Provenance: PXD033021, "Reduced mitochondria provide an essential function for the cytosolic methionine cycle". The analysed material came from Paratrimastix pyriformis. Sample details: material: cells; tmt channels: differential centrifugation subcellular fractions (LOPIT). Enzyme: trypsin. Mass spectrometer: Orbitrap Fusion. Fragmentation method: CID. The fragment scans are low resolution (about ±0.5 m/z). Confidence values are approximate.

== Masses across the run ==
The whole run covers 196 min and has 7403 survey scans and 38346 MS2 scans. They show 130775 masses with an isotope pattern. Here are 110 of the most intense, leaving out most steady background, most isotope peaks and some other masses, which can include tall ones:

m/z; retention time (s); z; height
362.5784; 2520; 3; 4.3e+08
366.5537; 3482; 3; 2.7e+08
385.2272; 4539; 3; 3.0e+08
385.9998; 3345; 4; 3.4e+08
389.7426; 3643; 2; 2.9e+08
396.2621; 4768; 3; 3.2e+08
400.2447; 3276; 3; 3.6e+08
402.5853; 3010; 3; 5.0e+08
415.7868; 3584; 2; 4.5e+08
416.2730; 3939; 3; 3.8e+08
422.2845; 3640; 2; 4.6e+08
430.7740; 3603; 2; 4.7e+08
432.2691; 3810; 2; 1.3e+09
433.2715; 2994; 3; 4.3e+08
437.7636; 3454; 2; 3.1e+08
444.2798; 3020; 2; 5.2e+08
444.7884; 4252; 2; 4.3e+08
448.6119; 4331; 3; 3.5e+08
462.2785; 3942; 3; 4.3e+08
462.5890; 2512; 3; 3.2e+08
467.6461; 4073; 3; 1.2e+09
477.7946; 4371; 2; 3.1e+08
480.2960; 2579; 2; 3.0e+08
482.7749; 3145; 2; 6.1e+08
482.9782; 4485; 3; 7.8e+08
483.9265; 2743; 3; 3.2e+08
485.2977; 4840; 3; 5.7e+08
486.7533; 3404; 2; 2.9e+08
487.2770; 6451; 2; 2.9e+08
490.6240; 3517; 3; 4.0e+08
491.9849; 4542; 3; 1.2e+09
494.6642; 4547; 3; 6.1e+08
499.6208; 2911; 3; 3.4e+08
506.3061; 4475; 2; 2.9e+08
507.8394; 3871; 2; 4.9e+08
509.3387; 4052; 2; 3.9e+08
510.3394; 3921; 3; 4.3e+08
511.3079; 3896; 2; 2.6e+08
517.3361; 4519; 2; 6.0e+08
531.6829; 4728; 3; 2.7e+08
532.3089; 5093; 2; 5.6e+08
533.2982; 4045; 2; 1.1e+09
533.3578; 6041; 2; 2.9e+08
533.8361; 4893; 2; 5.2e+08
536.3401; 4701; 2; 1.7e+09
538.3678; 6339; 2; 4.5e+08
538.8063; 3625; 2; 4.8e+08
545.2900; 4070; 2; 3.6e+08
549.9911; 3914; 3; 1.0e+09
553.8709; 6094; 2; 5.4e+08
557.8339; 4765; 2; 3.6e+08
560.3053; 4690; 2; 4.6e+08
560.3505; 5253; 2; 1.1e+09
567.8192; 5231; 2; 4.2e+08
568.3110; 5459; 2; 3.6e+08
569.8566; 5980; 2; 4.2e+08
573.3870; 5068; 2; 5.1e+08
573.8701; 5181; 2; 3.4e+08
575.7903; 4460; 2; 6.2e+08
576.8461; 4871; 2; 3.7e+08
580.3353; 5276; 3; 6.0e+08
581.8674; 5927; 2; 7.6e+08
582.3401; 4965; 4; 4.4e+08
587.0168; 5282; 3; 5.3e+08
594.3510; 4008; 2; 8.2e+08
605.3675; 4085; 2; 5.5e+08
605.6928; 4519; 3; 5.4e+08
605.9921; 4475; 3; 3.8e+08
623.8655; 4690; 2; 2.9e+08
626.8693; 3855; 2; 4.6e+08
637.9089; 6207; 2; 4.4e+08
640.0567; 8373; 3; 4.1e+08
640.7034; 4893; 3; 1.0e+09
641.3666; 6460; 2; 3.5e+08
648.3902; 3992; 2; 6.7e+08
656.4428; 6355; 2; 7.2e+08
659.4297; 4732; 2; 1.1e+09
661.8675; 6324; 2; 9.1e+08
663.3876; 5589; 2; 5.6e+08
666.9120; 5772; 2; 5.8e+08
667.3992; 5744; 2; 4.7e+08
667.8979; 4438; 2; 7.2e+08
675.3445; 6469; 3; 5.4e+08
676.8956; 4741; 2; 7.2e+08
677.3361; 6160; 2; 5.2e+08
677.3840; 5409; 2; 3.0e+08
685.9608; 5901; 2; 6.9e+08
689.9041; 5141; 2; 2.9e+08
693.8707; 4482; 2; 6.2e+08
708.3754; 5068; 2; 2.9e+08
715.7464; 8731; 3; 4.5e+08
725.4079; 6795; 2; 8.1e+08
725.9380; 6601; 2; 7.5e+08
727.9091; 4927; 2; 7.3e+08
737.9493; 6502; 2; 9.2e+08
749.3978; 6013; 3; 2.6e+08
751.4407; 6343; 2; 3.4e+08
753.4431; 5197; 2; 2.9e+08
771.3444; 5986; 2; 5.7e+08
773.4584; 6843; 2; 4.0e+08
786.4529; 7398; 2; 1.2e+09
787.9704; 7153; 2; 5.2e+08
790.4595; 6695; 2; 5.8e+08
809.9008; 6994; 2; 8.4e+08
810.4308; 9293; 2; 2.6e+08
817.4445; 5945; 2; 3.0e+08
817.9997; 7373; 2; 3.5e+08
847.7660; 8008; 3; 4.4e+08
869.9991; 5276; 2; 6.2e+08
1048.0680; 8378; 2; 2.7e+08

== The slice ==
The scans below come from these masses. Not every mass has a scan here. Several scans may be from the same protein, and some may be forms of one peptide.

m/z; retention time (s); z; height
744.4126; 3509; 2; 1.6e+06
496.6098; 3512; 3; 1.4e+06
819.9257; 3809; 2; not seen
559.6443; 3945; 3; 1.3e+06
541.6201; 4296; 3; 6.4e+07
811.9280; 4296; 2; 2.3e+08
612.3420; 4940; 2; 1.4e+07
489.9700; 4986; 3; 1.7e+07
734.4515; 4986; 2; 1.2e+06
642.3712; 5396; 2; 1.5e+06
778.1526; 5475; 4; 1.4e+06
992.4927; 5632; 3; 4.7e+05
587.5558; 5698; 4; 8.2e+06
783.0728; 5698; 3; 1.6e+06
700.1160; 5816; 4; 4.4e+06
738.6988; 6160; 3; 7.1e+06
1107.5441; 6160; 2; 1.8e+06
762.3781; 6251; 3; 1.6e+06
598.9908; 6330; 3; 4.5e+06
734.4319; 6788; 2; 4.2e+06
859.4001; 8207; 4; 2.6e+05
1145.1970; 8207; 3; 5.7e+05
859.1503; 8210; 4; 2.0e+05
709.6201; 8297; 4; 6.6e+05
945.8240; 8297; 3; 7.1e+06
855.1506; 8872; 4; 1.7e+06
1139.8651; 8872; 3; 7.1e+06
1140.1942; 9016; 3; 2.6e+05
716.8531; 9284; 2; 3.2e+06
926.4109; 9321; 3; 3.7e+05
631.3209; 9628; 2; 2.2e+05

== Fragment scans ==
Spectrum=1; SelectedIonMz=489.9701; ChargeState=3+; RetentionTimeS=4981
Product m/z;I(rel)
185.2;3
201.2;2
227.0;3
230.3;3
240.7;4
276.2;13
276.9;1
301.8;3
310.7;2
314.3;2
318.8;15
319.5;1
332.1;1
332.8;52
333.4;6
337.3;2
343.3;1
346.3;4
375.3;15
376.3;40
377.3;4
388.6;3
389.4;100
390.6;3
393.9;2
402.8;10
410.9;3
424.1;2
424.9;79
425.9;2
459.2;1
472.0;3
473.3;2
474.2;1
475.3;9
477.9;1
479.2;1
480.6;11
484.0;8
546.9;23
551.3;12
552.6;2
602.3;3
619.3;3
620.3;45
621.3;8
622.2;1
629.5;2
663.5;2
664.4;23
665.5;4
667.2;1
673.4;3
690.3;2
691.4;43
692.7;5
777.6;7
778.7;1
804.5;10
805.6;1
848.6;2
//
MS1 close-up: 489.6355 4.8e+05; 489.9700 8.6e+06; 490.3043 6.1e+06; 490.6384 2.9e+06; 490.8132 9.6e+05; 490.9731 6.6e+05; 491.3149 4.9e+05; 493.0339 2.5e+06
Fragment ions:
| m/z | ion |
|---|---|
| 240.7 | b2²⁺ |
| 276.2 | b3²⁺ |
| 332.8 | b4²⁺ |
| 346.3 | y4²⁺ |
| 376.3 | y1 |
| 377.3 | y1 isotope |
| 389.4 | b5²⁺ |
| 402.8 | y5²⁺ |
| 424.9 | b6²⁺ |
| 473.3 | y2-H2O |
| 480.6 | b7-H2O²⁺ |
| 546.9 | b8²⁺ |
| 551.3 | b3 |
| 602.3 | y3-H2O |
| 620.3 | y3 |
| 621.3 | y3 isotope |
| 664.4 | b4 |
| 665.5 | b4 isotope |
| 673.4 | y4-H2O |
| 691.4 | y4 |
| 777.6 | b5 |
| 778.7 | b5 isotope |
| 804.5 | y5 |
| 805.6 | y5 isotope |
| 848.6 | b6 |
Possible peptides:
1) (tmt)-LHALLAEDK(tmt) [99%]
Source protein: Pyruvate:ferredoxin oxidoreductase (PAPYR_5359, A0ABQ8UHW7)

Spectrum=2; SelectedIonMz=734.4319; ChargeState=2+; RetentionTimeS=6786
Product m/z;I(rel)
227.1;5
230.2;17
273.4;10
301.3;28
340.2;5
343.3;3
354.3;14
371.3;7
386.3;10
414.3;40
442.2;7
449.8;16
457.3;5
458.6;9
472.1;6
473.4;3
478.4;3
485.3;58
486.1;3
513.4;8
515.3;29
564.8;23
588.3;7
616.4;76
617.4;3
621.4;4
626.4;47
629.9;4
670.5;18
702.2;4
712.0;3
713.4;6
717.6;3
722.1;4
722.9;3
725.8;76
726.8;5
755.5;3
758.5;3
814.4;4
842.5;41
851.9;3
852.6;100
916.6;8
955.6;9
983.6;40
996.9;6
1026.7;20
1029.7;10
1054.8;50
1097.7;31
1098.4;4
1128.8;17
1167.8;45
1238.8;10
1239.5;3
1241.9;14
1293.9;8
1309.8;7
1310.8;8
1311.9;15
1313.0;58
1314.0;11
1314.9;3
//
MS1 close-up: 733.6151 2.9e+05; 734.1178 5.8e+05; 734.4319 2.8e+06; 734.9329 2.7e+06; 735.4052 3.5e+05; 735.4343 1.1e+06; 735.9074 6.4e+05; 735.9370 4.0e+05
Fragment ions:
| m/z | ion |
|---|---|
| 273.4 | a1 |
| 301.3 | b1 |
| 354.3 | y3-NH3 |
| 371.3 | y3 |
| 386.3 | a2 |
| 414.3 | b2 |
| 442.2 | y4 |
| 457.3 | a3 |
| 485.3 | b3 |
| 513.4 | y5 |
| 588.3 | a4 |
| 616.4 | b4 |
| 617.4 | b4 isotope |
| 626.4 | y6 |
| 713.4 | b5 |
| 725.8 | prec-H2O²⁺ |
| 755.5 | y7 |
| 814.4 | a6 |
| 842.5 | b6 |
| 852.6 | y8 |
| 955.6 | b7 |
| 983.6 | y9 |
| 1026.7 | b8 |
| 1054.8 | y10 |
| 1097.7 | b9 |
| 1167.8 | y11 |
| 1293.9 | b11 |
Possible peptides:
1) (tmt)-ALAMPELAAPVR [99%]
Source protein: Pyruvate:ferredoxin oxidoreductase (PAPYR_5359, A0ABQ8UHW7)

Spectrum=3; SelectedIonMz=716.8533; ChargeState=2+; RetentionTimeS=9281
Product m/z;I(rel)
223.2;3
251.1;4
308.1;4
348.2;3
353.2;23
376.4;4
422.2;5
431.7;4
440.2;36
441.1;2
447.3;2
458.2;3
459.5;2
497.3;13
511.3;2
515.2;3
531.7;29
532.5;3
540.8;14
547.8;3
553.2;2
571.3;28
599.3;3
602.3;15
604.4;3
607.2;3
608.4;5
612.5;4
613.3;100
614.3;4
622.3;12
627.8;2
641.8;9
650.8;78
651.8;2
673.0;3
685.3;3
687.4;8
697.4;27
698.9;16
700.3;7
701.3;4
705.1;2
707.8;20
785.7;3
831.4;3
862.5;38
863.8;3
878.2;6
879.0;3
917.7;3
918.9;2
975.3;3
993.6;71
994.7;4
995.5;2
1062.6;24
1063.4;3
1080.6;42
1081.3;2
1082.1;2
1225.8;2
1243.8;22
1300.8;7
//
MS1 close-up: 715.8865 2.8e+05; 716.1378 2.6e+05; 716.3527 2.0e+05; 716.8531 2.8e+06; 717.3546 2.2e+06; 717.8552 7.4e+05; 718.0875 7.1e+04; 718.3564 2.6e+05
Fragment ions:
| m/z | ion |
|---|---|
| 353.2 | y3 |
| 422.2 | y4-H2O |
| 440.2 | y4 |
| 441.1 | y4 isotope |
| 458.2 | b2 |
| 497.3 | b3-H2O |
| 515.2 | b3 |
| 553.2 | y5-H2O |
| 571.3 | y5 |
| 602.3 | b4 |
| 687.4 | a5 |
| 697.4 | b5-H2O |
| 700.3 | y6-H2O |
| 707.8 | prec-H2O²⁺ |
| 831.4 | y7 |
| 862.5 | b6 |
| 993.6 | b7 |
| 994.7 | b7 isotope |
| 1062.6 | b8-H2O |
| 1080.6 | b8 |
| 1225.8 | b9-H2O |
| 1243.8 | b9 |
| 1300.8 | b10 |
Possible peptides:
1) (tmt)-DLGSIFMSYGN [99%]
Source protein: Pyruvate:ferredoxin oxidoreductase (PAPYR_5359, A0ABQ8UHW7)

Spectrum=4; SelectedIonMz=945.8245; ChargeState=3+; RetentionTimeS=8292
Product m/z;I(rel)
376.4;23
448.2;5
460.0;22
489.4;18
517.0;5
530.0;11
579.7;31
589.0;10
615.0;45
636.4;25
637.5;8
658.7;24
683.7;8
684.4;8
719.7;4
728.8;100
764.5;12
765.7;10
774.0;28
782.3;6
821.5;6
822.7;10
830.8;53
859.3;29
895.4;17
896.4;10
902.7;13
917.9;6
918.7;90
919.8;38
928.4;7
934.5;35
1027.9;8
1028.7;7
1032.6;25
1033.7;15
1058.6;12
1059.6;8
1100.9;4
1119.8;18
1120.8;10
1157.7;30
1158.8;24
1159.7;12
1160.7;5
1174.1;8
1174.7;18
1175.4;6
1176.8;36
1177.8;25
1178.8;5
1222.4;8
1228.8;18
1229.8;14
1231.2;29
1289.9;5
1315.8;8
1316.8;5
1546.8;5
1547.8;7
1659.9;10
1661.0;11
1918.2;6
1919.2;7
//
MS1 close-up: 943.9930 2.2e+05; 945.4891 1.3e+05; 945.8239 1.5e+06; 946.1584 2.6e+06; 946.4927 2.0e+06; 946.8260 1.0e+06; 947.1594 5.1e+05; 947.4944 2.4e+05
Fragment ions:
| m/z | ion |
|---|---|
| 376.4 | y1 |
| 448.2 | b2 |
| 460.0 | y6²⁺ |
| 489.4 | y2 |
| 517.0 | y7²⁺ |
| 530.0 | b7²⁺ |
| 579.7 | b8²⁺ |
| 589.0 | y9²⁺ |
| 615.0 | b9²⁺ |
| 636.4 | y3 |
| 637.5 | y3 isotope |
| 658.7 | b10²⁺ |
| 764.5 | y4 or b5-H2O |
| 774.0 | b12²⁺ |
| 782.3 | b5 |
| 830.8 | b13²⁺ |
| 859.3 | b14²⁺ |
| 895.4 | b6 |
| 896.4 | b6 isotope |
| 902.7 | b15²⁺ |
| 918.7 | y6 |
| 919.8 | y6 isotope |
| 1032.6 | y7 |
| 1033.7 | y7 isotope |
| 1058.6 | b7 |
| 1059.6 | b7 isotope |
| 1100.9 | b19²⁺ |
| 1119.8 | y8 |
| 1120.8 | y8 isotope |
| 1157.7 | b8 |
| 1158.8 | b8 isotope |
| 1174.1 | b20²⁺ |
| 1176.8 | y9 |
| 1177.8 | y9 isotope |
| 1228.8 | b9 |
| 1229.8 | b9 isotope |
| 1289.9 | y10 |
| 1315.8 | b10 |
| 1316.8 | b10 isotope |
| 1546.8 | b12 |
| 1659.9 | b13 |
| 1661.0 | y14-H2O |
| 1918.2 | b16 |
| 1919.2 | b16 isotope |
Possible peptides:
1) (tmt)-MSYGNIYVASC(cam)AIGSNPGQFLK(tmt) [99%]
Source protein: Pyruvate:ferredoxin oxidoreductase (PAPYR_5359, A0ABQ8UHW7)

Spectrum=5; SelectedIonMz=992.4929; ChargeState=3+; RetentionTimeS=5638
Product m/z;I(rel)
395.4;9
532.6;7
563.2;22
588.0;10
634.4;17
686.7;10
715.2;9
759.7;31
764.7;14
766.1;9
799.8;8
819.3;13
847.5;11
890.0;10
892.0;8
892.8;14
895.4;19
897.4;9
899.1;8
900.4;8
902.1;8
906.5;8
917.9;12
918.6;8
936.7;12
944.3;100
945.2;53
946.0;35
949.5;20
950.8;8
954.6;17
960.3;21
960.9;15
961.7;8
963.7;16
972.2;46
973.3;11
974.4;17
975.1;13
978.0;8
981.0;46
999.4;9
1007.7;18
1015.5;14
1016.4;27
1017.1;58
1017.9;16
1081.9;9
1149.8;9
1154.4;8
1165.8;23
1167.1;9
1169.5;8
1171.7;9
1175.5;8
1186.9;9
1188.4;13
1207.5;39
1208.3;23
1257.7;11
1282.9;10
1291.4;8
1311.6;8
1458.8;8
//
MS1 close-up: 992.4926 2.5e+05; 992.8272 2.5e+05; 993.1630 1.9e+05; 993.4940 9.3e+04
Fragment ions: nothing assigned
Possible peptides: no peptide assigned

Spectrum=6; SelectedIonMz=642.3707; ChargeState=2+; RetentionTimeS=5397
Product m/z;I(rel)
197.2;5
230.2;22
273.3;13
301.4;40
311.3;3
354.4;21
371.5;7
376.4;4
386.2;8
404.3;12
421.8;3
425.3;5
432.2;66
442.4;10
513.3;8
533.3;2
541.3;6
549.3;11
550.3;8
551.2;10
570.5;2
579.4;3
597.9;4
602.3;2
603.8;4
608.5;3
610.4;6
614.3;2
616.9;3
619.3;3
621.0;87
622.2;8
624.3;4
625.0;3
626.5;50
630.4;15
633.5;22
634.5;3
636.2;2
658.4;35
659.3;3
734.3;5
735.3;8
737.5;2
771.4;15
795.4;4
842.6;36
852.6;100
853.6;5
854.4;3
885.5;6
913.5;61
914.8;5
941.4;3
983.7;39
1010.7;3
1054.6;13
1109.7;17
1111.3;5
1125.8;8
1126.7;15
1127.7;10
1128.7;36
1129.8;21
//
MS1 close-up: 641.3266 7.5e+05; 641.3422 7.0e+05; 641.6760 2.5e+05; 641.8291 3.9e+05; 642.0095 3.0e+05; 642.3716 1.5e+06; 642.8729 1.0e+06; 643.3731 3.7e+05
Compared with scan 2, this peptide measures about 184.12 Da lighter. Shared peaks include scan 2's b1, y3, y4, y5, y6, y8 and y9. Shifted by that mass: that scan's b4 to 432.2 (b2 here), b6 to 658.4 (b4 here), b7 to 771.4 (b5 here), b8 to 842.6 (b6 here), b9 to 913.5 (b7 here).
Fragment ions:
| m/z | ion |
|---|---|
| 273.3 | a1 |
| 301.4 | b1 |
| 354.4 | y3-NH3 |
| 371.5 | y3 |
| 404.3 | a2 |
| 425.3 | y4-NH3 |
| 432.2 | b2 |
| 442.4 | y4 |
| 513.3 | y5 |
| 608.5 | y6-H2O |
| 626.5 | y6 |
| 630.4 | a4 |
| 633.5 | prec-H2O²⁺ |
| 658.4 | b4 |
| 659.3 | b4 isotope |
| 737.5 | y7-H2O |
| 771.4 | b5 |
| 842.6 | b6 |
| 852.6 | y8 |
| 853.6 | y8 isotope |
| 913.5 | b7 |
| 983.7 | y9 |
| 1010.7 | b8 |
| 1109.7 | b9 |
Possible peptides:
1) (tmt)-AMPELAAPVR [99%]
Source protein: Pyruvate:ferredoxin oxidoreductase (PAPYR_5359, A0ABQ8UHW7)

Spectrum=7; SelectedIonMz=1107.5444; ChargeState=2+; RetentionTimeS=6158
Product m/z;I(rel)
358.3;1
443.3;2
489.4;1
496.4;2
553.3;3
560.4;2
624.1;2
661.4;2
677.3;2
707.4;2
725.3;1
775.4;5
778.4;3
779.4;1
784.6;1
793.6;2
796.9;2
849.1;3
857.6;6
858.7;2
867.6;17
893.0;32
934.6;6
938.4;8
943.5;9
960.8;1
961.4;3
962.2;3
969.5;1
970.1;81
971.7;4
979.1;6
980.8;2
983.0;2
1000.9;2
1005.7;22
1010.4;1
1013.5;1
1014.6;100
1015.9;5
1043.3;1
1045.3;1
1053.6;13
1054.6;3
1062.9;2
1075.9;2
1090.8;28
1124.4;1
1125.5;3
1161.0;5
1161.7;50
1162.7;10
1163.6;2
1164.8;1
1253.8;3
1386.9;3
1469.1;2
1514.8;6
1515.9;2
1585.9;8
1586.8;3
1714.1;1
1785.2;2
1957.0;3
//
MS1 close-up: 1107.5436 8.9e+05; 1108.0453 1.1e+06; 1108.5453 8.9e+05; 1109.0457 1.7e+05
Fragment ions:
| m/z | ion |
|---|---|
| 661.4 | b4 |
| 775.4 | b5 |
| 938.4 | y10-H2O |
| 943.5 | b6-H2O |
| 961.4 | b6 |
| 1053.6 | y11 |
| 1054.6 | y11 isotope |
| 1090.8 | b7 |
| 1161.7 | b8 |
| 1162.7 | b8 isotope |
| 1253.8 | y13 |
| 1386.9 | b10 |
| 1514.8 | b11 |
| 1515.9 | b11 isotope |
| 1585.9 | b12 |
| 1586.8 | b12 isotope |
| 1957.0 | b16 |
Possible peptides:
1) (tmt)-QMATNWEAPQQAQATAAPA [99%]
Source protein: Pyruvate:ferredoxin oxidoreductase (PAPYR_5359, A0ABQ8UHW7)

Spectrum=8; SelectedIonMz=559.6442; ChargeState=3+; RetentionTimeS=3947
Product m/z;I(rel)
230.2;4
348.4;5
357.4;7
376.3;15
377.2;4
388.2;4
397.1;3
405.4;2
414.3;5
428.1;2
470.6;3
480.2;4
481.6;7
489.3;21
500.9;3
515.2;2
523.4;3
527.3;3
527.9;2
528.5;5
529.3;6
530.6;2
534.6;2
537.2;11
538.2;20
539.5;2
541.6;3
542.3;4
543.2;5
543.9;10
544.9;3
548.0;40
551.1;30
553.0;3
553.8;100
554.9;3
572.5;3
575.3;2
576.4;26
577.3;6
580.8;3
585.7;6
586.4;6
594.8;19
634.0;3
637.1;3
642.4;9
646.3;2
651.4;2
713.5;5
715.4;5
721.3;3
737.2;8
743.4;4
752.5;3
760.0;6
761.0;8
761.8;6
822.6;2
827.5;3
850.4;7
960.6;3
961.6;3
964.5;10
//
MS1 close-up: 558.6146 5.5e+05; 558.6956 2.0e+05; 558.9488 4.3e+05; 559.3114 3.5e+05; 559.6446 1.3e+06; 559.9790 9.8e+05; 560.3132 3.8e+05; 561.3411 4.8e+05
Fragment ions:
| m/z | ion |
|---|---|
| 376.3 | y1 |
| 377.2 | y1 isotope |
| 414.3 | y5²⁺ |
| 480.2 | b2 |
| 489.3 | y2 |
| 551.1 | y7²⁺ or b7²⁺ |
| 553.8 | prec-H2O³⁺ |
| 576.4 | y3 |
| 594.8 | b8²⁺ |
| 642.4 | b9-H2O²⁺ |
| 713.5 | y4 |
| 827.5 | y5 |
| 850.4 | b5 |
| 964.5 | b6 |
Possible peptides:
1) (tmt)-YSPC(cam)INHSIK(tmt) [99%]
Source protein: Pyruvate:ferredoxin oxidoreductase (PAPYR_5359, A0ABQ8UHW7)

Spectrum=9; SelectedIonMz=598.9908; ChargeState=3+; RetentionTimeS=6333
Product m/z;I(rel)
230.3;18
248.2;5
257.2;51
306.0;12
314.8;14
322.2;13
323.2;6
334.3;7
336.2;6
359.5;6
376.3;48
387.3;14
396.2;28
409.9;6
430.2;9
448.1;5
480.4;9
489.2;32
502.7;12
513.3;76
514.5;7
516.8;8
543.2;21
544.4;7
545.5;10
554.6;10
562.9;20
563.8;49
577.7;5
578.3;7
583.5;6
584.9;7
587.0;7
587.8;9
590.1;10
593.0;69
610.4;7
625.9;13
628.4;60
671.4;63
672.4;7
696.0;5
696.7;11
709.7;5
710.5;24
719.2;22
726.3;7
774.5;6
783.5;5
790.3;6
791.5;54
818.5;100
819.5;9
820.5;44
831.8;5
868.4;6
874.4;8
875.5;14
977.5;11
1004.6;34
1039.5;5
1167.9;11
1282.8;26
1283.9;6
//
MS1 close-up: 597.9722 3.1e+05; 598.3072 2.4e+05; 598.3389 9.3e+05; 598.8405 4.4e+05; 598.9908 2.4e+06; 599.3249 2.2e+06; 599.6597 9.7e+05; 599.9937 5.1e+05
Fragment ions:
| m/z | ion |
|---|---|
| 257.2 | y2²⁺ |
| 314.8 | y3²⁺ |
| 376.3 | y1 |
| 396.2 | y4²⁺ |
| 409.9 | b5²⁺ |
| 430.2 | b2 |
| 480.4 | y5-H2O²⁺ |
| 489.2 | y5²⁺ |
| 502.7 | b6²⁺ |
| 513.3 | y2 |
| 514.5 | y2 isotope |
| 543.2 | b3 |
| 544.4 | b3 isotope |
| 562.9 | y6²⁺ |
| 593.0 | prec-H2O³⁺ |
| 610.4 | y3-H2O |
| 628.4 | y3 |
| 671.4 | b4 |
| 672.4 | b4 isotope |
| 710.5 | b9²⁺ |
| 719.2 | y9²⁺ |
| 774.5 | y4-NH3 |
| 791.5 | y4 |
| 818.5 | b5 |
| 819.5 | b5 isotope |
| 977.5 | y5 |
| 1004.6 | b6 |
| 1282.8 | b8 |
| 1283.9 | b8 isotope |
Possible peptides:
1) (tmt)-EALQFWYDHK(tmt) [99%]
Source protein: Pyruvate:ferredoxin oxidoreductase (PAPYR_5359, A0ABQ8UHW7)

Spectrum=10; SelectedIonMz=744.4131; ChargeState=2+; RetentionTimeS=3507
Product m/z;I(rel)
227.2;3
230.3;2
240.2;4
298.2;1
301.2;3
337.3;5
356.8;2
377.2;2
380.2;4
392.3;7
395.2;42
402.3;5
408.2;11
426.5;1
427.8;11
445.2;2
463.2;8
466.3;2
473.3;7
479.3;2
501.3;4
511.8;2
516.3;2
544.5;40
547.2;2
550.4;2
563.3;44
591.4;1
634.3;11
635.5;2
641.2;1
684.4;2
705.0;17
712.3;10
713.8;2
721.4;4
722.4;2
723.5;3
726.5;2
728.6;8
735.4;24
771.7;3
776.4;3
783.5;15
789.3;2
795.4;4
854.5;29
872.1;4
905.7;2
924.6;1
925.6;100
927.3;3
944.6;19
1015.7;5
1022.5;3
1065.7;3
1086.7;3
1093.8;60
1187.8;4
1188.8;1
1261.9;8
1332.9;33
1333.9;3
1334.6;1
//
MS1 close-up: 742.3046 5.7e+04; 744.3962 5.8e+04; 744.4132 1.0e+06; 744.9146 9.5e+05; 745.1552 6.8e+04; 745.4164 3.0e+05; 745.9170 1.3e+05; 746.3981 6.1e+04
Fragment ions:
| m/z | ion |
|---|---|
| 227.2 | y2 |
| 298.2 | y3 |
| 301.2 | b1 |
| 377.2 | y4-H2O |
| 395.2 | y4 |
| 402.3 | b2 |
| 466.3 | y5 |
| 473.3 | b3 |
| 544.5 | b4 |
| 563.3 | y6 |
| 634.3 | y7 |
| 635.5 | y7 isotope |
| 712.3 | b6 |
| 735.4 | prec-H2O²⁺ |
| 776.4 | y9 |
| 783.5 | b7 |
| 854.5 | b8 |
| 925.6 | b9 |
| 944.6 | y11 |
| 1015.7 | y12 |
| 1022.5 | b10 |
| 1065.7 | a11 |
| 1086.7 | y13 |
| 1093.8 | b11 |
| 1187.8 | y14 |
| 1188.8 | y14 isotope |
| 1261.9 | b13 |
| 1332.9 | b14 |
| 1333.9 | b14 isotope |
Possible peptides:
1) (tmt)-ATAAPAAAAPAPAAH [99%]
Source protein: Pyruvate:ferredoxin oxidoreductase (PAPYR_5359, A0ABQ8UHW7)

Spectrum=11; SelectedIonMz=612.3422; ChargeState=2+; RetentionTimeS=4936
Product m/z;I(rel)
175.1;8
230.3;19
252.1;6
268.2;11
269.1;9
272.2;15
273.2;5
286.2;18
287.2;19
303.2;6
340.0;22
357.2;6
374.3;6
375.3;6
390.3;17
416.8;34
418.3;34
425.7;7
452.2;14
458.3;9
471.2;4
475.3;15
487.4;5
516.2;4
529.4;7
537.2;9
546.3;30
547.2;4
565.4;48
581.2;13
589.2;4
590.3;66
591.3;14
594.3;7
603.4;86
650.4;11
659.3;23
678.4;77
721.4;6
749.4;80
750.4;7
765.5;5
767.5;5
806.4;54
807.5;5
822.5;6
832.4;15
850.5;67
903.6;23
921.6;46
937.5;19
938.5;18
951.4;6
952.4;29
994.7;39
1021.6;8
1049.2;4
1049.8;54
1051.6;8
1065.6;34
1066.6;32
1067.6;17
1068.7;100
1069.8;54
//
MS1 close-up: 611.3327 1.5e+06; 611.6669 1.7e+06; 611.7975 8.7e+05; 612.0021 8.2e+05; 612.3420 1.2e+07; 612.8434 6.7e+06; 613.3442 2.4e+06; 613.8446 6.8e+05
Fragment ions:
| m/z | ion |
|---|---|
| 175.1 | y1 |
| 286.2 | y2-NH3 |
| 287.2 | b1 |
| 303.2 | y2 |
| 357.2 | y3-NH3 |
| 374.3 | y3 |
| 390.3 | a2 |
| 418.3 | b2 |
| 458.3 | y4-NH3 |
| 475.3 | y4 |
| 529.4 | y5-NH3 |
| 537.2 | a3 |
| 546.3 | y5 |
| 547.2 | y5 isotope |
| 565.4 | b3 |
| 603.4 | prec-H2O²⁺ |
| 650.4 | a4 |
| 659.3 | y6 |
| 678.4 | b4 |
| 721.4 | a5 |
| 749.4 | b5 |
| 750.4 | b5 isotope |
| 806.4 | y7 |
| 807.5 | y7 isotope |
| 822.5 | a6 |
| 850.5 | b6 |
| 903.6 | b7-H2O |
| 921.6 | b7 |
| 937.5 | y8 |
| 1021.6 | a8 |
Possible peptides:
1) (tmt)-GMFLATAQR [99%]
Source protein: Pyruvate:ferredoxin oxidoreductase (PAPYR_5359, A0ABQ8UHW7)

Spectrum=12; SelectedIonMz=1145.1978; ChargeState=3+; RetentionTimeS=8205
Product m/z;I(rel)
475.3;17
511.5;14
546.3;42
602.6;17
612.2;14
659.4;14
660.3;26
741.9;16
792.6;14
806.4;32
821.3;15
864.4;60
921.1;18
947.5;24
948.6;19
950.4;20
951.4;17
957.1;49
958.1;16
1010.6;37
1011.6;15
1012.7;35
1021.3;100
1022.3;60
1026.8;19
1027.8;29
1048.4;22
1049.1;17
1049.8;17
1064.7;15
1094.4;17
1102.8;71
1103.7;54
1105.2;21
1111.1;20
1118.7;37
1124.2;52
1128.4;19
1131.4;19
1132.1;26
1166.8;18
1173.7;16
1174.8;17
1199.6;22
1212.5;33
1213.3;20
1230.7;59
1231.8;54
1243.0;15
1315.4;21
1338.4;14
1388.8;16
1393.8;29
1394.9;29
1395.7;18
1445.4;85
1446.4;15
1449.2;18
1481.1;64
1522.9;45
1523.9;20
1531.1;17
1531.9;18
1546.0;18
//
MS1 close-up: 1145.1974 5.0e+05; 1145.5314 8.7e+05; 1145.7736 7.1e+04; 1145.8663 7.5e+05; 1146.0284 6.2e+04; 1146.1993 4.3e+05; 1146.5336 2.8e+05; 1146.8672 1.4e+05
Compared with scan 11, the neutral mass is about 2209.90 Da heavier. Shared peaks include that scan's y4, y5, y6 and y7.
Fragment ions:
| m/z | ion |
|---|---|
| 475.3 | y4 |
| 511.5 | b8²⁺ or a3 |
| 546.3 | y5 |
| 612.2 | b10²⁺ |
| 659.4 | y6 |
| 741.9 | b12²⁺ |
| 806.4 | y7 |
| 864.4 | b14²⁺ |
| 921.1 | b15²⁺ |
| 947.5 | b16-H2O²⁺ |
| 950.4 | b7 |
| 1010.6 | y9 |
| 1011.6 | y9 isotope |
| 1021.3 | b17²⁺ |
| 1102.8 | b18²⁺ |
| 1131.4 | b19²⁺ |
| 1173.7 | y10 |
| 1212.5 | b20²⁺ |
| 1230.7 | y11 |
| 1231.8 | y11 isotope |
| 1243.0 | y22²⁺ |
| 1393.8 | y12 |
| 1394.9 | y12 isotope |
| 1522.9 | y13 |
| 1523.9 | y13 isotope |
| 1531.1 | b26²⁺ |
Possible peptides:
1) (tmt)-DGHGPAWANSLFEDNAEYGYGM(ox)FLATAQR [99%]
Source protein: Pyruvate:ferredoxin oxidoreductase (PAPYR_5359, A0ABQ8UHW7)

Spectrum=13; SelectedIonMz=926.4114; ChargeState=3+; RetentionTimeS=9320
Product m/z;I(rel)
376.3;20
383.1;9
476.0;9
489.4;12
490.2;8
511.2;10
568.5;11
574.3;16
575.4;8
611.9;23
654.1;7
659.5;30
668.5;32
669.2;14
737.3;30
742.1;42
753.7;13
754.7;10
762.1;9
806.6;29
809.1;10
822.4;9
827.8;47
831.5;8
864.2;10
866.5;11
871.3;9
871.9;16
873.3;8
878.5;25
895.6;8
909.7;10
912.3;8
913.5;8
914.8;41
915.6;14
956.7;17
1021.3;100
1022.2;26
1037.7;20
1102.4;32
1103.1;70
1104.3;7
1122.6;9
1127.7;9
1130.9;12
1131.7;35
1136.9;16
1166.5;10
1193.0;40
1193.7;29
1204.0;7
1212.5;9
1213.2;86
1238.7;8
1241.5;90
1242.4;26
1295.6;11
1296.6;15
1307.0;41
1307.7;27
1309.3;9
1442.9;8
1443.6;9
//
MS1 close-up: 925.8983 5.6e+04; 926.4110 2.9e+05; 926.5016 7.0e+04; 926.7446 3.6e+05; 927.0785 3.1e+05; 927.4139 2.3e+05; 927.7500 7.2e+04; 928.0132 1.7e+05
Against scan 12, this peptide measures about 656.36 Da lighter. Shared peaks include scan 12's b10²⁺, b12²⁺, b14²⁺, b18²⁺ and b20²⁺. Shifted by that mass: that scan's y11 to 574.3 (y5 here), y12 to 737.3 (y6 here), y13 to 866.5 (y7 here).
Fragment ions:
| m/z | ion |
|---|---|
| 476.0 | b7²⁺ |
| 511.2 | a3 or b8²⁺ |
| 568.5 | b9²⁺ |
| 574.3 | y5 |
| 611.9 | b10²⁺ |
| 659.5 | b11-H2O²⁺ |
| 668.5 | b11²⁺ |
| 737.3 | y6 |
| 742.1 | b12²⁺ |
| 806.6 | b13²⁺ |
| 864.2 | b14²⁺ |
| 866.5 | y7 |
| 956.7 | b16²⁺ |
| 1021.3 | b17²⁺ or b8 |
| 1102.4 | b18²⁺ |
| 1166.5 | y10 |
| 1212.5 | b20²⁺ |
| 1241.5 | b21²⁺ |
| 1295.6 | y11 |
| 1307.0 | b22²⁺ |
Possible peptides:
1) (tmt)-DGHGPAWANSLFEDNAEYGYGMF [99%]
Source protein: Pyruvate:ferredoxin oxidoreductase (PAPYR_5359, A0ABQ8UHW7)

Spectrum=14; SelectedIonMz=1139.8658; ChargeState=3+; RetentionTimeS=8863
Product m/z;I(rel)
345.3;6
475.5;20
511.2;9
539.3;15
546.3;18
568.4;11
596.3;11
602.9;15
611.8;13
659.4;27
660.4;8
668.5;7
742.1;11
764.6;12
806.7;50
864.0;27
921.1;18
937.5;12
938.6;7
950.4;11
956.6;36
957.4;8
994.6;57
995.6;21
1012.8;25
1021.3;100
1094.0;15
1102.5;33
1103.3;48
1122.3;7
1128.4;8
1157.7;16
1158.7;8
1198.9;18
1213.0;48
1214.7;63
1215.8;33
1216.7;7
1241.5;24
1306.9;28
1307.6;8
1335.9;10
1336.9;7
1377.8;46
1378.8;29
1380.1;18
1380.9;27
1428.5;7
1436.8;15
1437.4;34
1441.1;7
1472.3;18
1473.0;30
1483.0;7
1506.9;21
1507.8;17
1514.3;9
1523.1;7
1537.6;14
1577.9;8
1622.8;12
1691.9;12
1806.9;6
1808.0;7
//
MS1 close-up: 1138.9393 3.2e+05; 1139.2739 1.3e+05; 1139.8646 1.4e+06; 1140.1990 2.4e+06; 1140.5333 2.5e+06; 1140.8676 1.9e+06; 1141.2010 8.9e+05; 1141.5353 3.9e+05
Against scan 12, the neutral mass is about 16.00 Da lighter. The peaks in common include that scan's b14²⁺, b15²⁺, b17²⁺, b18²⁺, y4, y5, y6 and y7. Shifted by that mass, divided by the ion's charge: scan 12's b26²⁺ to 1523.1, y9 to 994.6, y10 to 1157.7, y11 to 1214.7, y12 to 1377.8.
Fragment ions:
| m/z | ion |
|---|---|
| 345.3 | b1 |
| 475.5 | y4 |
| 539.3 | b3 |
| 546.3 | y5 |
| 568.4 | b9²⁺ or a4 |
| 596.3 | b4 |
| 611.8 | b10²⁺ |
| 659.4 | y6 |
| 660.4 | y6 isotope |
| 668.5 | b11²⁺ |
| 742.1 | b12²⁺ |
| 764.6 | b6 |
| 806.7 | y7 |
| 864.0 | b14²⁺ |
| 921.1 | b15²⁺ |
| 937.5 | y8 |
| 938.6 | y8 isotope |
| 950.4 | b7 |
| 956.6 | b16²⁺ |
| 994.6 | y9 |
| 995.6 | y9 isotope |
| 1021.3 | b17²⁺ |
| 1102.5 | b18²⁺ |
| 1122.3 | b19-H2O²⁺ |
| 1157.7 | y10 |
| 1158.7 | y10 isotope |
| 1214.7 | y11 |
| 1215.8 | y11 isotope |
| 1241.5 | b21²⁺ |
| 1306.9 | b22²⁺ |
| 1335.9 | b11 |
| 1336.9 | b11 isotope |
| 1377.8 | y12 |
| 1378.8 | y12 isotope |
| 1380.1 | b23²⁺ |
| 1436.8 | b24²⁺ |
| 1472.3 | b25²⁺ |
| 1483.0 | b12 |
| 1506.9 | y13 |
| 1507.8 | y13 isotope |
| 1523.1 | b26²⁺ |
| 1537.6 | y28²⁺ |
| 1577.9 | y14 |
| 1691.9 | y15 |
| 1806.9 | y16 |
| 1808.0 | y16 isotope |
Possible peptides:
1) (tmt)-DGHGPAWANSLFEDNAEYGYGMFLATAQR [99%]
Source protein: Pyruvate:ferredoxin oxidoreductase (PAPYR_5359, A0ABQ8UHW7)

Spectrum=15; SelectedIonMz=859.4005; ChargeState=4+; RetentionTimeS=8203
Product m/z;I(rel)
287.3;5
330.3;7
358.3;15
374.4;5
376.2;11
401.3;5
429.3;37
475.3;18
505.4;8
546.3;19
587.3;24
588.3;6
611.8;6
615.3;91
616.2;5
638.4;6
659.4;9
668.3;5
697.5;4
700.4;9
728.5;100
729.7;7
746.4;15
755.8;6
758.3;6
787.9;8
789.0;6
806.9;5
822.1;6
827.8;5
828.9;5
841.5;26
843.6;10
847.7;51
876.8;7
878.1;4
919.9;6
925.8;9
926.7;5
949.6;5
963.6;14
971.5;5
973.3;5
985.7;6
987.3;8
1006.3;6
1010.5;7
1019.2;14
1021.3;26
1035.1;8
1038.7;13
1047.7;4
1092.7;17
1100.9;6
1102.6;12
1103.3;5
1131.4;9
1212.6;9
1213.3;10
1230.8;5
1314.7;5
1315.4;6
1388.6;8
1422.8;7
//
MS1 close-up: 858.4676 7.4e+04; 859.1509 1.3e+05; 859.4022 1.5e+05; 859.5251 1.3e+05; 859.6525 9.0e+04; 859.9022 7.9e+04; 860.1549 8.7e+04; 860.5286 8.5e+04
Fragment ions:
| m/z | ion |
|---|---|
| 330.3 | y6²⁺ |
| 475.3 | y4 |
| 546.3 | y5 |
| 587.3 | y10²⁺ |
| 611.8 | b10²⁺ |
| 659.4 | y6 |
| 697.5 | y12²⁺ |
| 746.4 | b6-H2O |
| 1010.5 | y9 |
| 1021.3 | b17²⁺ or b8 |
| 1102.6 | b18²⁺ |
| 1131.4 | b19²⁺ |
| 1212.6 | b20²⁺ or y11-H2O |
| 1314.7 | b22²⁺ |
Possible peptides:
1) (tmt)-DGHGPAWANSLFEDNAEYGYGM(ox)FLATAQR with an M+1 precursor [90%]
Source protein: Pyruvate:ferredoxin oxidoreductase (PAPYR_5359, A0ABQ8UHW7)

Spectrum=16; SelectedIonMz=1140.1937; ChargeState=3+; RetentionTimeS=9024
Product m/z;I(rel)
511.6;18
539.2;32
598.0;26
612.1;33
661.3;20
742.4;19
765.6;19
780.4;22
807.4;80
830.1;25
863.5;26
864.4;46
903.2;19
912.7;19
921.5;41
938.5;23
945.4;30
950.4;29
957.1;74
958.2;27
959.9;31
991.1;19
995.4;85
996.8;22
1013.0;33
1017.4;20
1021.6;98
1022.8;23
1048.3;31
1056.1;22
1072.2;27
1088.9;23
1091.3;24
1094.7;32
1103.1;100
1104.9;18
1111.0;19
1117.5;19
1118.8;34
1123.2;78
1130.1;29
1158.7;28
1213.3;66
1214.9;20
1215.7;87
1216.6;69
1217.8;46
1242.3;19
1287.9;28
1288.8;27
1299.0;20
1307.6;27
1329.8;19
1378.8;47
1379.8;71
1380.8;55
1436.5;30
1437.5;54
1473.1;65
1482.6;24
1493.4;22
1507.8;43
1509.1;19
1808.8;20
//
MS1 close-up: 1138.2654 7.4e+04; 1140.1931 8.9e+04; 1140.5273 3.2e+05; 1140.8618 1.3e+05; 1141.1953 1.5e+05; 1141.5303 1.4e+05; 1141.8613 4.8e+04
Relative to scan 14, the neutral mass is about 0.98 Da heavier. The peaks in common include scan 14's b3, b7, b10²⁺, b12, b14²⁺ and b24²⁺.
Fragment ions:
| m/z | ion |
|---|---|
| 511.6 | b8²⁺ |
| 539.2 | b3 |
| 612.1 | b10²⁺ |
| 807.4 | y7 |
| 864.4 | b14²⁺ |
| 938.5 | y8 |
| 950.4 | b7 |
| 995.4 | y9 |
| 1021.6 | b8 |
| 1022.8 | b8 isotope |
| 1117.5 | b9-H2O |
| 1158.7 | y10 |
| 1215.7 | y11 |
| 1216.6 | y11 isotope |
| 1378.8 | y12 |
| 1436.5 | b24²⁺ |
| 1482.6 | b12 |
| 1507.8 | y13 |
Possible peptides:
1) (tmt)-DGHGPAWANSLFEDNAEYGYGMFLATAQ(deam)R [75%]
2) other [25%]
Source protein: Pyruvate:ferredoxin oxidoreductase (PAPYR_5359, A0ABQ8UHW7), if the peptide is right

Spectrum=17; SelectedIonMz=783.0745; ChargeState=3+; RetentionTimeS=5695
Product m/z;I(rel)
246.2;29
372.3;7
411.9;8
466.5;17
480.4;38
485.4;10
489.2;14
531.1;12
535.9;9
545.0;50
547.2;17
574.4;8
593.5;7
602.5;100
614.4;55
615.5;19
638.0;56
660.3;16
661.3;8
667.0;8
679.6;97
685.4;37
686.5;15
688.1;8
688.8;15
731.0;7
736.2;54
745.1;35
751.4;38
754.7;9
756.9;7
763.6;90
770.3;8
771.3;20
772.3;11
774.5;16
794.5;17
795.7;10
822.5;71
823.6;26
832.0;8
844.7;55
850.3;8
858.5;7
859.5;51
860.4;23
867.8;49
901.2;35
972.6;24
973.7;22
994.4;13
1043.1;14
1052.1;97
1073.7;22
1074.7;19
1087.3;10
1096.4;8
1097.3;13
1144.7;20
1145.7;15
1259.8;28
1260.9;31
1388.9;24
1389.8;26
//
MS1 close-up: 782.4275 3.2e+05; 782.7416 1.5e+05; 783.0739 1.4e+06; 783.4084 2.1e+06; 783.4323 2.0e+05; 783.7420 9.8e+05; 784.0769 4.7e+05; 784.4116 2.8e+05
Fragment ions:
| m/z | ion |
|---|---|
| 246.2 | y2 |
| 372.3 | b2 |
| 411.9 | b6²⁺ |
| 480.4 | b7²⁺ |
| 485.4 | b3 |
| 545.0 | b8²⁺ |
| 547.2 | y4 |
| 593.5 | b9-H2O²⁺ |
| 602.5 | b9²⁺ |
| 614.4 | b4 |
| 615.5 | b4 isotope |
| 638.0 | b10²⁺ |
| 660.3 | y5 |
| 661.3 | y5 isotope |
| 679.6 | b11-H2O²⁺ |
| 685.4 | b5 |
| 686.5 | b5 isotope |
| 688.8 | b11²⁺ |
| 745.1 | b12²⁺ |
| 763.6 | y13²⁺ |
| 771.3 | y6-NH3 or b13-H2O²⁺ |
| 794.5 | a6 |
| 822.5 | b6 |
| 823.6 | b6 isotope |
| 832.0 | y14²⁺ |
| 844.7 | b14²⁺ |
| 858.5 | y15-H2O²⁺ |
| 859.5 | y7 |
| 860.4 | y7 isotope |
| 867.8 | y15²⁺ |
| 901.2 | b15²⁺ |
| 972.6 | y8 |
| 994.4 | b16²⁺ |
| 1073.7 | y9 |
| 1087.3 | b18²⁺ |
| 1144.7 | y10 |
| 1145.7 | y10 isotope |
| 1259.8 | y11 |
| 1388.9 | y12 |
| 1389.8 | y12 isotope |
Possible peptides:
1) (tmt)-AALEAHHEDATLAQIWDAR [99%]
Source protein: Pyruvate:ferredoxin oxidoreductase (PAPYR_5359, A0ABQ8UHW7)

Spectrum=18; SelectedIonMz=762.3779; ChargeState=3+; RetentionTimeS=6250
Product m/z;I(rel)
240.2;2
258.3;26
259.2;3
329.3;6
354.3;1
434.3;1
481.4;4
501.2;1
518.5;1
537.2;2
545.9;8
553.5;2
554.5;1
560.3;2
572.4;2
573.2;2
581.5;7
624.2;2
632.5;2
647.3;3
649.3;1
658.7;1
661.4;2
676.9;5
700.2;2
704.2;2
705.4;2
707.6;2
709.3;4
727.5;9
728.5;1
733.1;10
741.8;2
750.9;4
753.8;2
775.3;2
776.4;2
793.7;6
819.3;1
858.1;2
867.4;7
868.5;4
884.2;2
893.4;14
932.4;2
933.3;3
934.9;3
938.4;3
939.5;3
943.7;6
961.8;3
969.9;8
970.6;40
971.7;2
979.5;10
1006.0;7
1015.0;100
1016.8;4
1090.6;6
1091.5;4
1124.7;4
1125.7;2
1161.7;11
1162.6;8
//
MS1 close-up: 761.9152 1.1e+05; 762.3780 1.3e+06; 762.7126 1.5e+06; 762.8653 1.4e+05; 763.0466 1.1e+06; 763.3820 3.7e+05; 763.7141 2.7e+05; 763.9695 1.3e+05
Relative to scan 7, the neutral mass is about 71.04 Da heavier. The peaks in common include scan 7's b7 and b8. Moved by the same mass: that scan's y11 to 1124.7 (y12 here).
Fragment ions:
| m/z | ion |
|---|---|
| 258.3 | y3 |
| 329.3 | y4 |
| 545.9 | b7²⁺ |
| 793.7 | b12²⁺ |
| 893.4 | b14²⁺ |
| 969.9 | b16-H2O²⁺ |
| 1015.0 | b17²⁺ |
| 1090.6 | b7 |
| 1091.5 | b7 isotope |
| 1124.7 | y12 |
| 1125.7 | y12 isotope |
| 1161.7 | b8 |
| 1162.6 | b8 isotope |
Possible peptides:
1) (tmt)-QMATNWEAPQQAQATAAPAA [90%]
Source protein: Pyruvate:ferredoxin oxidoreductase (PAPYR_5359, A0ABQ8UHW7)

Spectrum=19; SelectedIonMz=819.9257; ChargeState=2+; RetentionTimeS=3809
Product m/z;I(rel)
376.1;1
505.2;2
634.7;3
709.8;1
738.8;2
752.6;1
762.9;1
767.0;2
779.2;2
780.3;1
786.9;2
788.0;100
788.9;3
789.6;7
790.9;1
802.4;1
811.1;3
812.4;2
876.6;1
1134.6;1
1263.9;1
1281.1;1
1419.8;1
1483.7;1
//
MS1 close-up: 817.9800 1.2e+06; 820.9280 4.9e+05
Fragment ions:
| m/z | ion |
|---|---|
| 505.2 | y2 |
| 634.7 | y3 |
| 811.1 | prec-H2O²⁺ |
| 1134.6 | b9 |
Possible peptides:
1) (tmt)-GGM(ox)ANSIEEEK(tmt) [90%]
Source protein: Pyruvate:ferredoxin oxidoreductase (PAPYR_5359, A0ABQ8UHW7)

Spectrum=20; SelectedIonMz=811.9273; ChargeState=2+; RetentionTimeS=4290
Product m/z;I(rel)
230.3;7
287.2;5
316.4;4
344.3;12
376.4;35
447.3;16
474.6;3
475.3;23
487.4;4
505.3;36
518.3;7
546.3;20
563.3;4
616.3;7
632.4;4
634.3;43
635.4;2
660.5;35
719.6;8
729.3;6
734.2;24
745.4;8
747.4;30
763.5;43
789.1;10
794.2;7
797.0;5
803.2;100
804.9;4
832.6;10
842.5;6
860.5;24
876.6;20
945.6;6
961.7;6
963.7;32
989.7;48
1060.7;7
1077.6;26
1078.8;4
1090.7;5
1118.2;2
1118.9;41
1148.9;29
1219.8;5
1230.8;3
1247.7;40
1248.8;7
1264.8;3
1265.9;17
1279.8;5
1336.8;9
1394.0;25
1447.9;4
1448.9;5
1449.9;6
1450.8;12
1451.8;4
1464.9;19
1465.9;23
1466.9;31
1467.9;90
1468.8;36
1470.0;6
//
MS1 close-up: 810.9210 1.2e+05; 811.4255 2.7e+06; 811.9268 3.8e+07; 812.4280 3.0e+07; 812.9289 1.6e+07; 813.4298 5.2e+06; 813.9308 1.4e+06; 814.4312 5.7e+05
Fragment ions:
| m/z | ion |
|---|---|
| 287.2 | b1 |
| 316.4 | a2 |
| 344.3 | b2 |
| 376.4 | y1 |
| 447.3 | a3 |
| 475.3 | b3 |
| 487.4 | y2-H2O |
| 505.3 | y2 |
| 518.3 | a4 |
| 546.3 | b4 |
| 632.4 | a5 |
| 634.3 | y3 |
| 635.4 | y3 isotope |
| 660.5 | b5 |
| 719.6 | a6 |
| 729.3 | b6-H2O |
| 745.4 | y4-H2O |
| 747.4 | b6 |
| 763.5 | y4 |
| 803.2 | prec-H2O²⁺ |
| 832.6 | a7 |
| 842.5 | b7-H2O |
| 860.5 | b7 |
| 876.6 | y5 |
| 945.6 | y6-H2O |
| 961.7 | a8 |
| 963.7 | y6 |
| 989.7 | b8 |
| 1060.7 | y7-NH3 |
| 1077.6 | y7 |
| 1090.7 | a9 |
| 1148.9 | y8 |
| 1219.8 | a10 |
| 1230.8 | b10-NH3 |
| 1247.7 | b10 |
| 1248.8 | b10 isotope |
| 1279.8 | y9 |
| 1336.8 | y10 |
Possible peptides:
1) (tmt)-GGMANSIEEEK(tmt) [99%]
Source protein: Pyruvate:ferredoxin oxidoreductase (PAPYR_5359, A0ABQ8UHW7)

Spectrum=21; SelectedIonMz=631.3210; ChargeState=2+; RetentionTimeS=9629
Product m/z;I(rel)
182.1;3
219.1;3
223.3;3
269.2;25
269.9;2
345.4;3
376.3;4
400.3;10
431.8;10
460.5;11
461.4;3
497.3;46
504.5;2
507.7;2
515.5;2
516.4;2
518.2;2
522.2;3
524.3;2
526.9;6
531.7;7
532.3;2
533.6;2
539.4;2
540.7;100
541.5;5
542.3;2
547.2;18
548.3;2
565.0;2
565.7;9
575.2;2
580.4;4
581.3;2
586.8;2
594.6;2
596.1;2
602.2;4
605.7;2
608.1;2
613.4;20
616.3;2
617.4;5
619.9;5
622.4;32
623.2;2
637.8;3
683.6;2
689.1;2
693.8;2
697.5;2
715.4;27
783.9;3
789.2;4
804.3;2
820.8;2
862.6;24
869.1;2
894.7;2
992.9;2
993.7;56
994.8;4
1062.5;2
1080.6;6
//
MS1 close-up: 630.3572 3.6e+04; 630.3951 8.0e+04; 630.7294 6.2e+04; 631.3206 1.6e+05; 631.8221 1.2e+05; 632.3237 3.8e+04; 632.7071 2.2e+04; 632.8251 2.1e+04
Compared with scan 3, the neutral mass is about 171.06 Da lighter. Shared peaks include that scan's b3, b6, b7 and b8. Moved by the same mass: scan 3's y3 to 182.1 (y1 here), y4 to 269.2 (y2 here), y5 to 400.3 (y3 here).
Fragment ions:
| m/z | ion |
|---|---|
| 182.1 | y1 |
| 269.2 | y2 |
| 345.4 | b1 |
| 400.3 | y3 |
| 497.3 | b3-H2O |
| 515.5 | b3 |
| 547.2 | y4 |
| 548.3 | y4 isotope |
| 622.4 | prec-H2O²⁺ |
| 697.5 | b5-H2O |
| 715.4 | b5 |
| 804.3 | y7 |
| 862.6 | b6 |
| 993.7 | b7 |
| 994.8 | b7 isotope |
| 1080.6 | b8 |
Possible peptides:
1) (tmt)-DLGSIFMSY [99%]
Source protein: Pyruvate:ferredoxin oxidoreductase (PAPYR_5359, A0ABQ8UHW7)

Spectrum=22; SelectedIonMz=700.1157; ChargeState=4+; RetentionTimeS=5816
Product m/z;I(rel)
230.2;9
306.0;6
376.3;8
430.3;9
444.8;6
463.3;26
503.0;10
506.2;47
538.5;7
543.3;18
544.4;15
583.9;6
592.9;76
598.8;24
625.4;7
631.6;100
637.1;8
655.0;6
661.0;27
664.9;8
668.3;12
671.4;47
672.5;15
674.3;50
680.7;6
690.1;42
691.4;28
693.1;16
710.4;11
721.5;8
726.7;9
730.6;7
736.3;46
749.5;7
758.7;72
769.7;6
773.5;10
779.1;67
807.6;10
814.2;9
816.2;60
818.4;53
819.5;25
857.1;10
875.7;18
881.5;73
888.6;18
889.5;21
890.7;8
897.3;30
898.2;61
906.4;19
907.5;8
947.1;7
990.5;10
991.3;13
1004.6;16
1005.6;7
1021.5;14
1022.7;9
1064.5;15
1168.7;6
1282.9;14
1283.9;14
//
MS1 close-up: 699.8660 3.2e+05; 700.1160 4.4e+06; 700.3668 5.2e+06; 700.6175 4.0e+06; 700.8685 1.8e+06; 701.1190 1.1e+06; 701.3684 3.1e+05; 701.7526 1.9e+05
Compared with scan 9, the neutral mass is about 1002.48 Da heavier. Recurring here: that scan's b2, b3, b4, b5, b6, b9²⁺ and y1. Shifted by that mass, divided by the ion's charge: that scan's y2²⁺ to 758.7 (y9²⁺ here), y3²⁺ to 816.2 (y10²⁺ here), y4²⁺ to 897.3 (y11²⁺ here), y5²⁺ to 990.5 (y12²⁺ here), y6²⁺ to 1064.5 (y13²⁺ here).
Fragment ions:
| m/z | ion |
|---|---|
| 376.3 | y1 |
| 430.3 | b2 |
| 463.3 | y2 |
| 506.2 | y9³⁺ |
| 543.3 | b3 |
| 598.8 | y11³⁺ |
| 631.6 | b11³⁺ |
| 661.0 | y12³⁺ |
| 671.4 | b4 |
| 672.5 | b4 isotope |
| 674.3 | b12³⁺ |
| 690.1 | y8²⁺ |
| 693.1 | b13³⁺ |
| 710.4 | b9²⁺ |
| 721.5 | y4 |
| 736.3 | b14³⁺ |
| 749.5 | y9-H2O²⁺ |
| 758.7 | y9²⁺ |
| 779.1 | b15³⁺ |
| 816.2 | y10²⁺ |
| 818.4 | b5 |
| 819.5 | b5 isotope |
| 897.3 | y11²⁺ |
| 906.4 | y6 |
| 907.5 | y6 isotope |
| 990.5 | y12²⁺ |
| 1004.6 | b6 |
| 1005.6 | b6 isotope |
| 1021.5 | y7 |
| 1022.7 | y7 isotope |
| 1064.5 | y13²⁺ |
Possible peptides:
1) (tmt)-EALQFWYDHK(tmt)DQGEESK(tmt) [99%]
Source protein: Pyruvate:ferredoxin oxidoreductase (PAPYR_5359, A0ABQ8UHW7)

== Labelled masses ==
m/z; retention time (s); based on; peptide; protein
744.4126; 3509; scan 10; (tmt)-ATAAPAAAAPAPAAH; Pyruvate:ferredoxin oxidoreductase (A0ABQ8UHW7)
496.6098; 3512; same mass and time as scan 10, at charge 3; (tmt)-ATAAPAAAAPAPAAH; Pyruvate:ferredoxin oxidoreductase (A0ABQ8UHW7)
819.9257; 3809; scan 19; (tmt)-GGM(ox)ANSIEEEK(tmt); Pyruvate:ferredoxin oxidoreductase (A0ABQ8UHW7)
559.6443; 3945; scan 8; (tmt)-YSPC(cam)INHSIK(tmt); Pyruvate:ferredoxin oxidoreductase (A0ABQ8UHW7)
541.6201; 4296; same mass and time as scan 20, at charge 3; (tmt)-GGMANSIEEEK(tmt); Pyruvate:ferredoxin oxidoreductase (A0ABQ8UHW7)
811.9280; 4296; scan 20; (tmt)-GGMANSIEEEK(tmt); Pyruvate:ferredoxin oxidoreductase (A0ABQ8UHW7)
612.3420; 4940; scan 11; (tmt)-GMFLATAQR; Pyruvate:ferredoxin oxidoreductase (A0ABQ8UHW7)
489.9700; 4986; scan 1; (tmt)-LHALLAEDK(tmt); Pyruvate:ferredoxin oxidoreductase (A0ABQ8UHW7)
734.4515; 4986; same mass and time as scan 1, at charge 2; (tmt)-LHALLAEDK(tmt); Pyruvate:ferredoxin oxidoreductase (A0ABQ8UHW7)
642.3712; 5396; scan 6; (tmt)-AMPELAAPVR; Pyruvate:ferredoxin oxidoreductase (A0ABQ8UHW7)
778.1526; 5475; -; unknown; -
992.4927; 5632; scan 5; unknown; -
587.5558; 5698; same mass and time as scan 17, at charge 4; (tmt)-AALEAHHEDATLAQIWDAR; Pyruvate:ferredoxin oxidoreductase (A0ABQ8UHW7)
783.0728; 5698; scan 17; (tmt)-AALEAHHEDATLAQIWDAR; Pyruvate:ferredoxin oxidoreductase (A0ABQ8UHW7)
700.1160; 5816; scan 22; (tmt)-EALQFWYDHK(tmt)DQGEESK(tmt); Pyruvate:ferredoxin oxidoreductase (A0ABQ8UHW7)
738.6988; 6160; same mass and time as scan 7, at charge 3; (tmt)-QMATNWEAPQQAQATAAPA; Pyruvate:ferredoxin oxidoreductase (A0ABQ8UHW7)
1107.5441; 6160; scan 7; (tmt)-QMATNWEAPQQAQATAAPA; Pyruvate:ferredoxin oxidoreductase (A0ABQ8UHW7)
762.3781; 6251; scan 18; (tmt)-QMATNWEAPQQAQATAAPAA; Pyruvate:ferredoxin oxidoreductase (A0ABQ8UHW7)
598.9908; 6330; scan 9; (tmt)-EALQFWYDHK(tmt); Pyruvate:ferredoxin oxidoreductase (A0ABQ8UHW7)
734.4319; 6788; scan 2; (tmt)-ALAMPELAAPVR; Pyruvate:ferredoxin oxidoreductase (A0ABQ8UHW7)
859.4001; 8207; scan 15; (tmt)-DGHGPAWANSLFEDNAEYGYGM(ox)FLATAQR with an M+1 precursor; Pyruvate:ferredoxin oxidoreductase (A0ABQ8UHW7)
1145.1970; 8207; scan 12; (tmt)-DGHGPAWANSLFEDNAEYGYGM(ox)FLATAQR; Pyruvate:ferredoxin oxidoreductase (A0ABQ8UHW7)
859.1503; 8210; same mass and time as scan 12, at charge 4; (tmt)-DGHGPAWANSLFEDNAEYGYGM(ox)FLATAQR; Pyruvate:ferredoxin oxidoreductase (A0ABQ8UHW7)
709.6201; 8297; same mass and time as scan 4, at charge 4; (tmt)-MSYGNIYVASC(cam)AIGSNPGQFLK(tmt); Pyruvate:ferredoxin oxidoreductase (A0ABQ8UHW7)
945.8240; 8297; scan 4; (tmt)-MSYGNIYVASC(cam)AIGSNPGQFLK(tmt); Pyruvate:ferredoxin oxidoreductase (A0ABQ8UHW7)
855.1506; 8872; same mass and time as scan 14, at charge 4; (tmt)-DGHGPAWANSLFEDNAEYGYGMFLATAQR; Pyruvate:ferredoxin oxidoreductase (A0ABQ8UHW7)
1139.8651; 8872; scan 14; (tmt)-DGHGPAWANSLFEDNAEYGYGMFLATAQR; Pyruvate:ferredoxin oxidoreductase (A0ABQ8UHW7)
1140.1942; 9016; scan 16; (tmt)-DGHGPAWANSLFEDNAEYGYGMFLATAQ(deam)R (uncertain); Pyruvate:ferredoxin oxidoreductase (A0ABQ8UHW7), if the peptide is right
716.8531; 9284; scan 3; (tmt)-DLGSIFMSYGN; Pyruvate:ferredoxin oxidoreductase (A0ABQ8UHW7)
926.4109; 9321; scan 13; (tmt)-DGHGPAWANSLFEDNAEYGYGMF; Pyruvate:ferredoxin oxidoreductase (A0ABQ8UHW7)
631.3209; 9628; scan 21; (tmt)-DLGSIFMSY; Pyruvate:ferredoxin oxidoreductase (A0ABQ8UHW7)

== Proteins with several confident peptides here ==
- Scans 1, 2, 3, 4, 6, 7, 8, 9, 10, 11, 12, 13, 14, 15, 17, 18, 19, 20, 21 and 22: 17 peptides of Pyruvate:ferredoxin oxidoreductase (PAPYR_5359, A0ABQ8UHW7). These scans cover residues 864-892, 903-931, 939-957, 1032-1059, 1076-1096, 1156-1164 and 1173-1200 of its 1200 residues. Scan 16 may belong here too.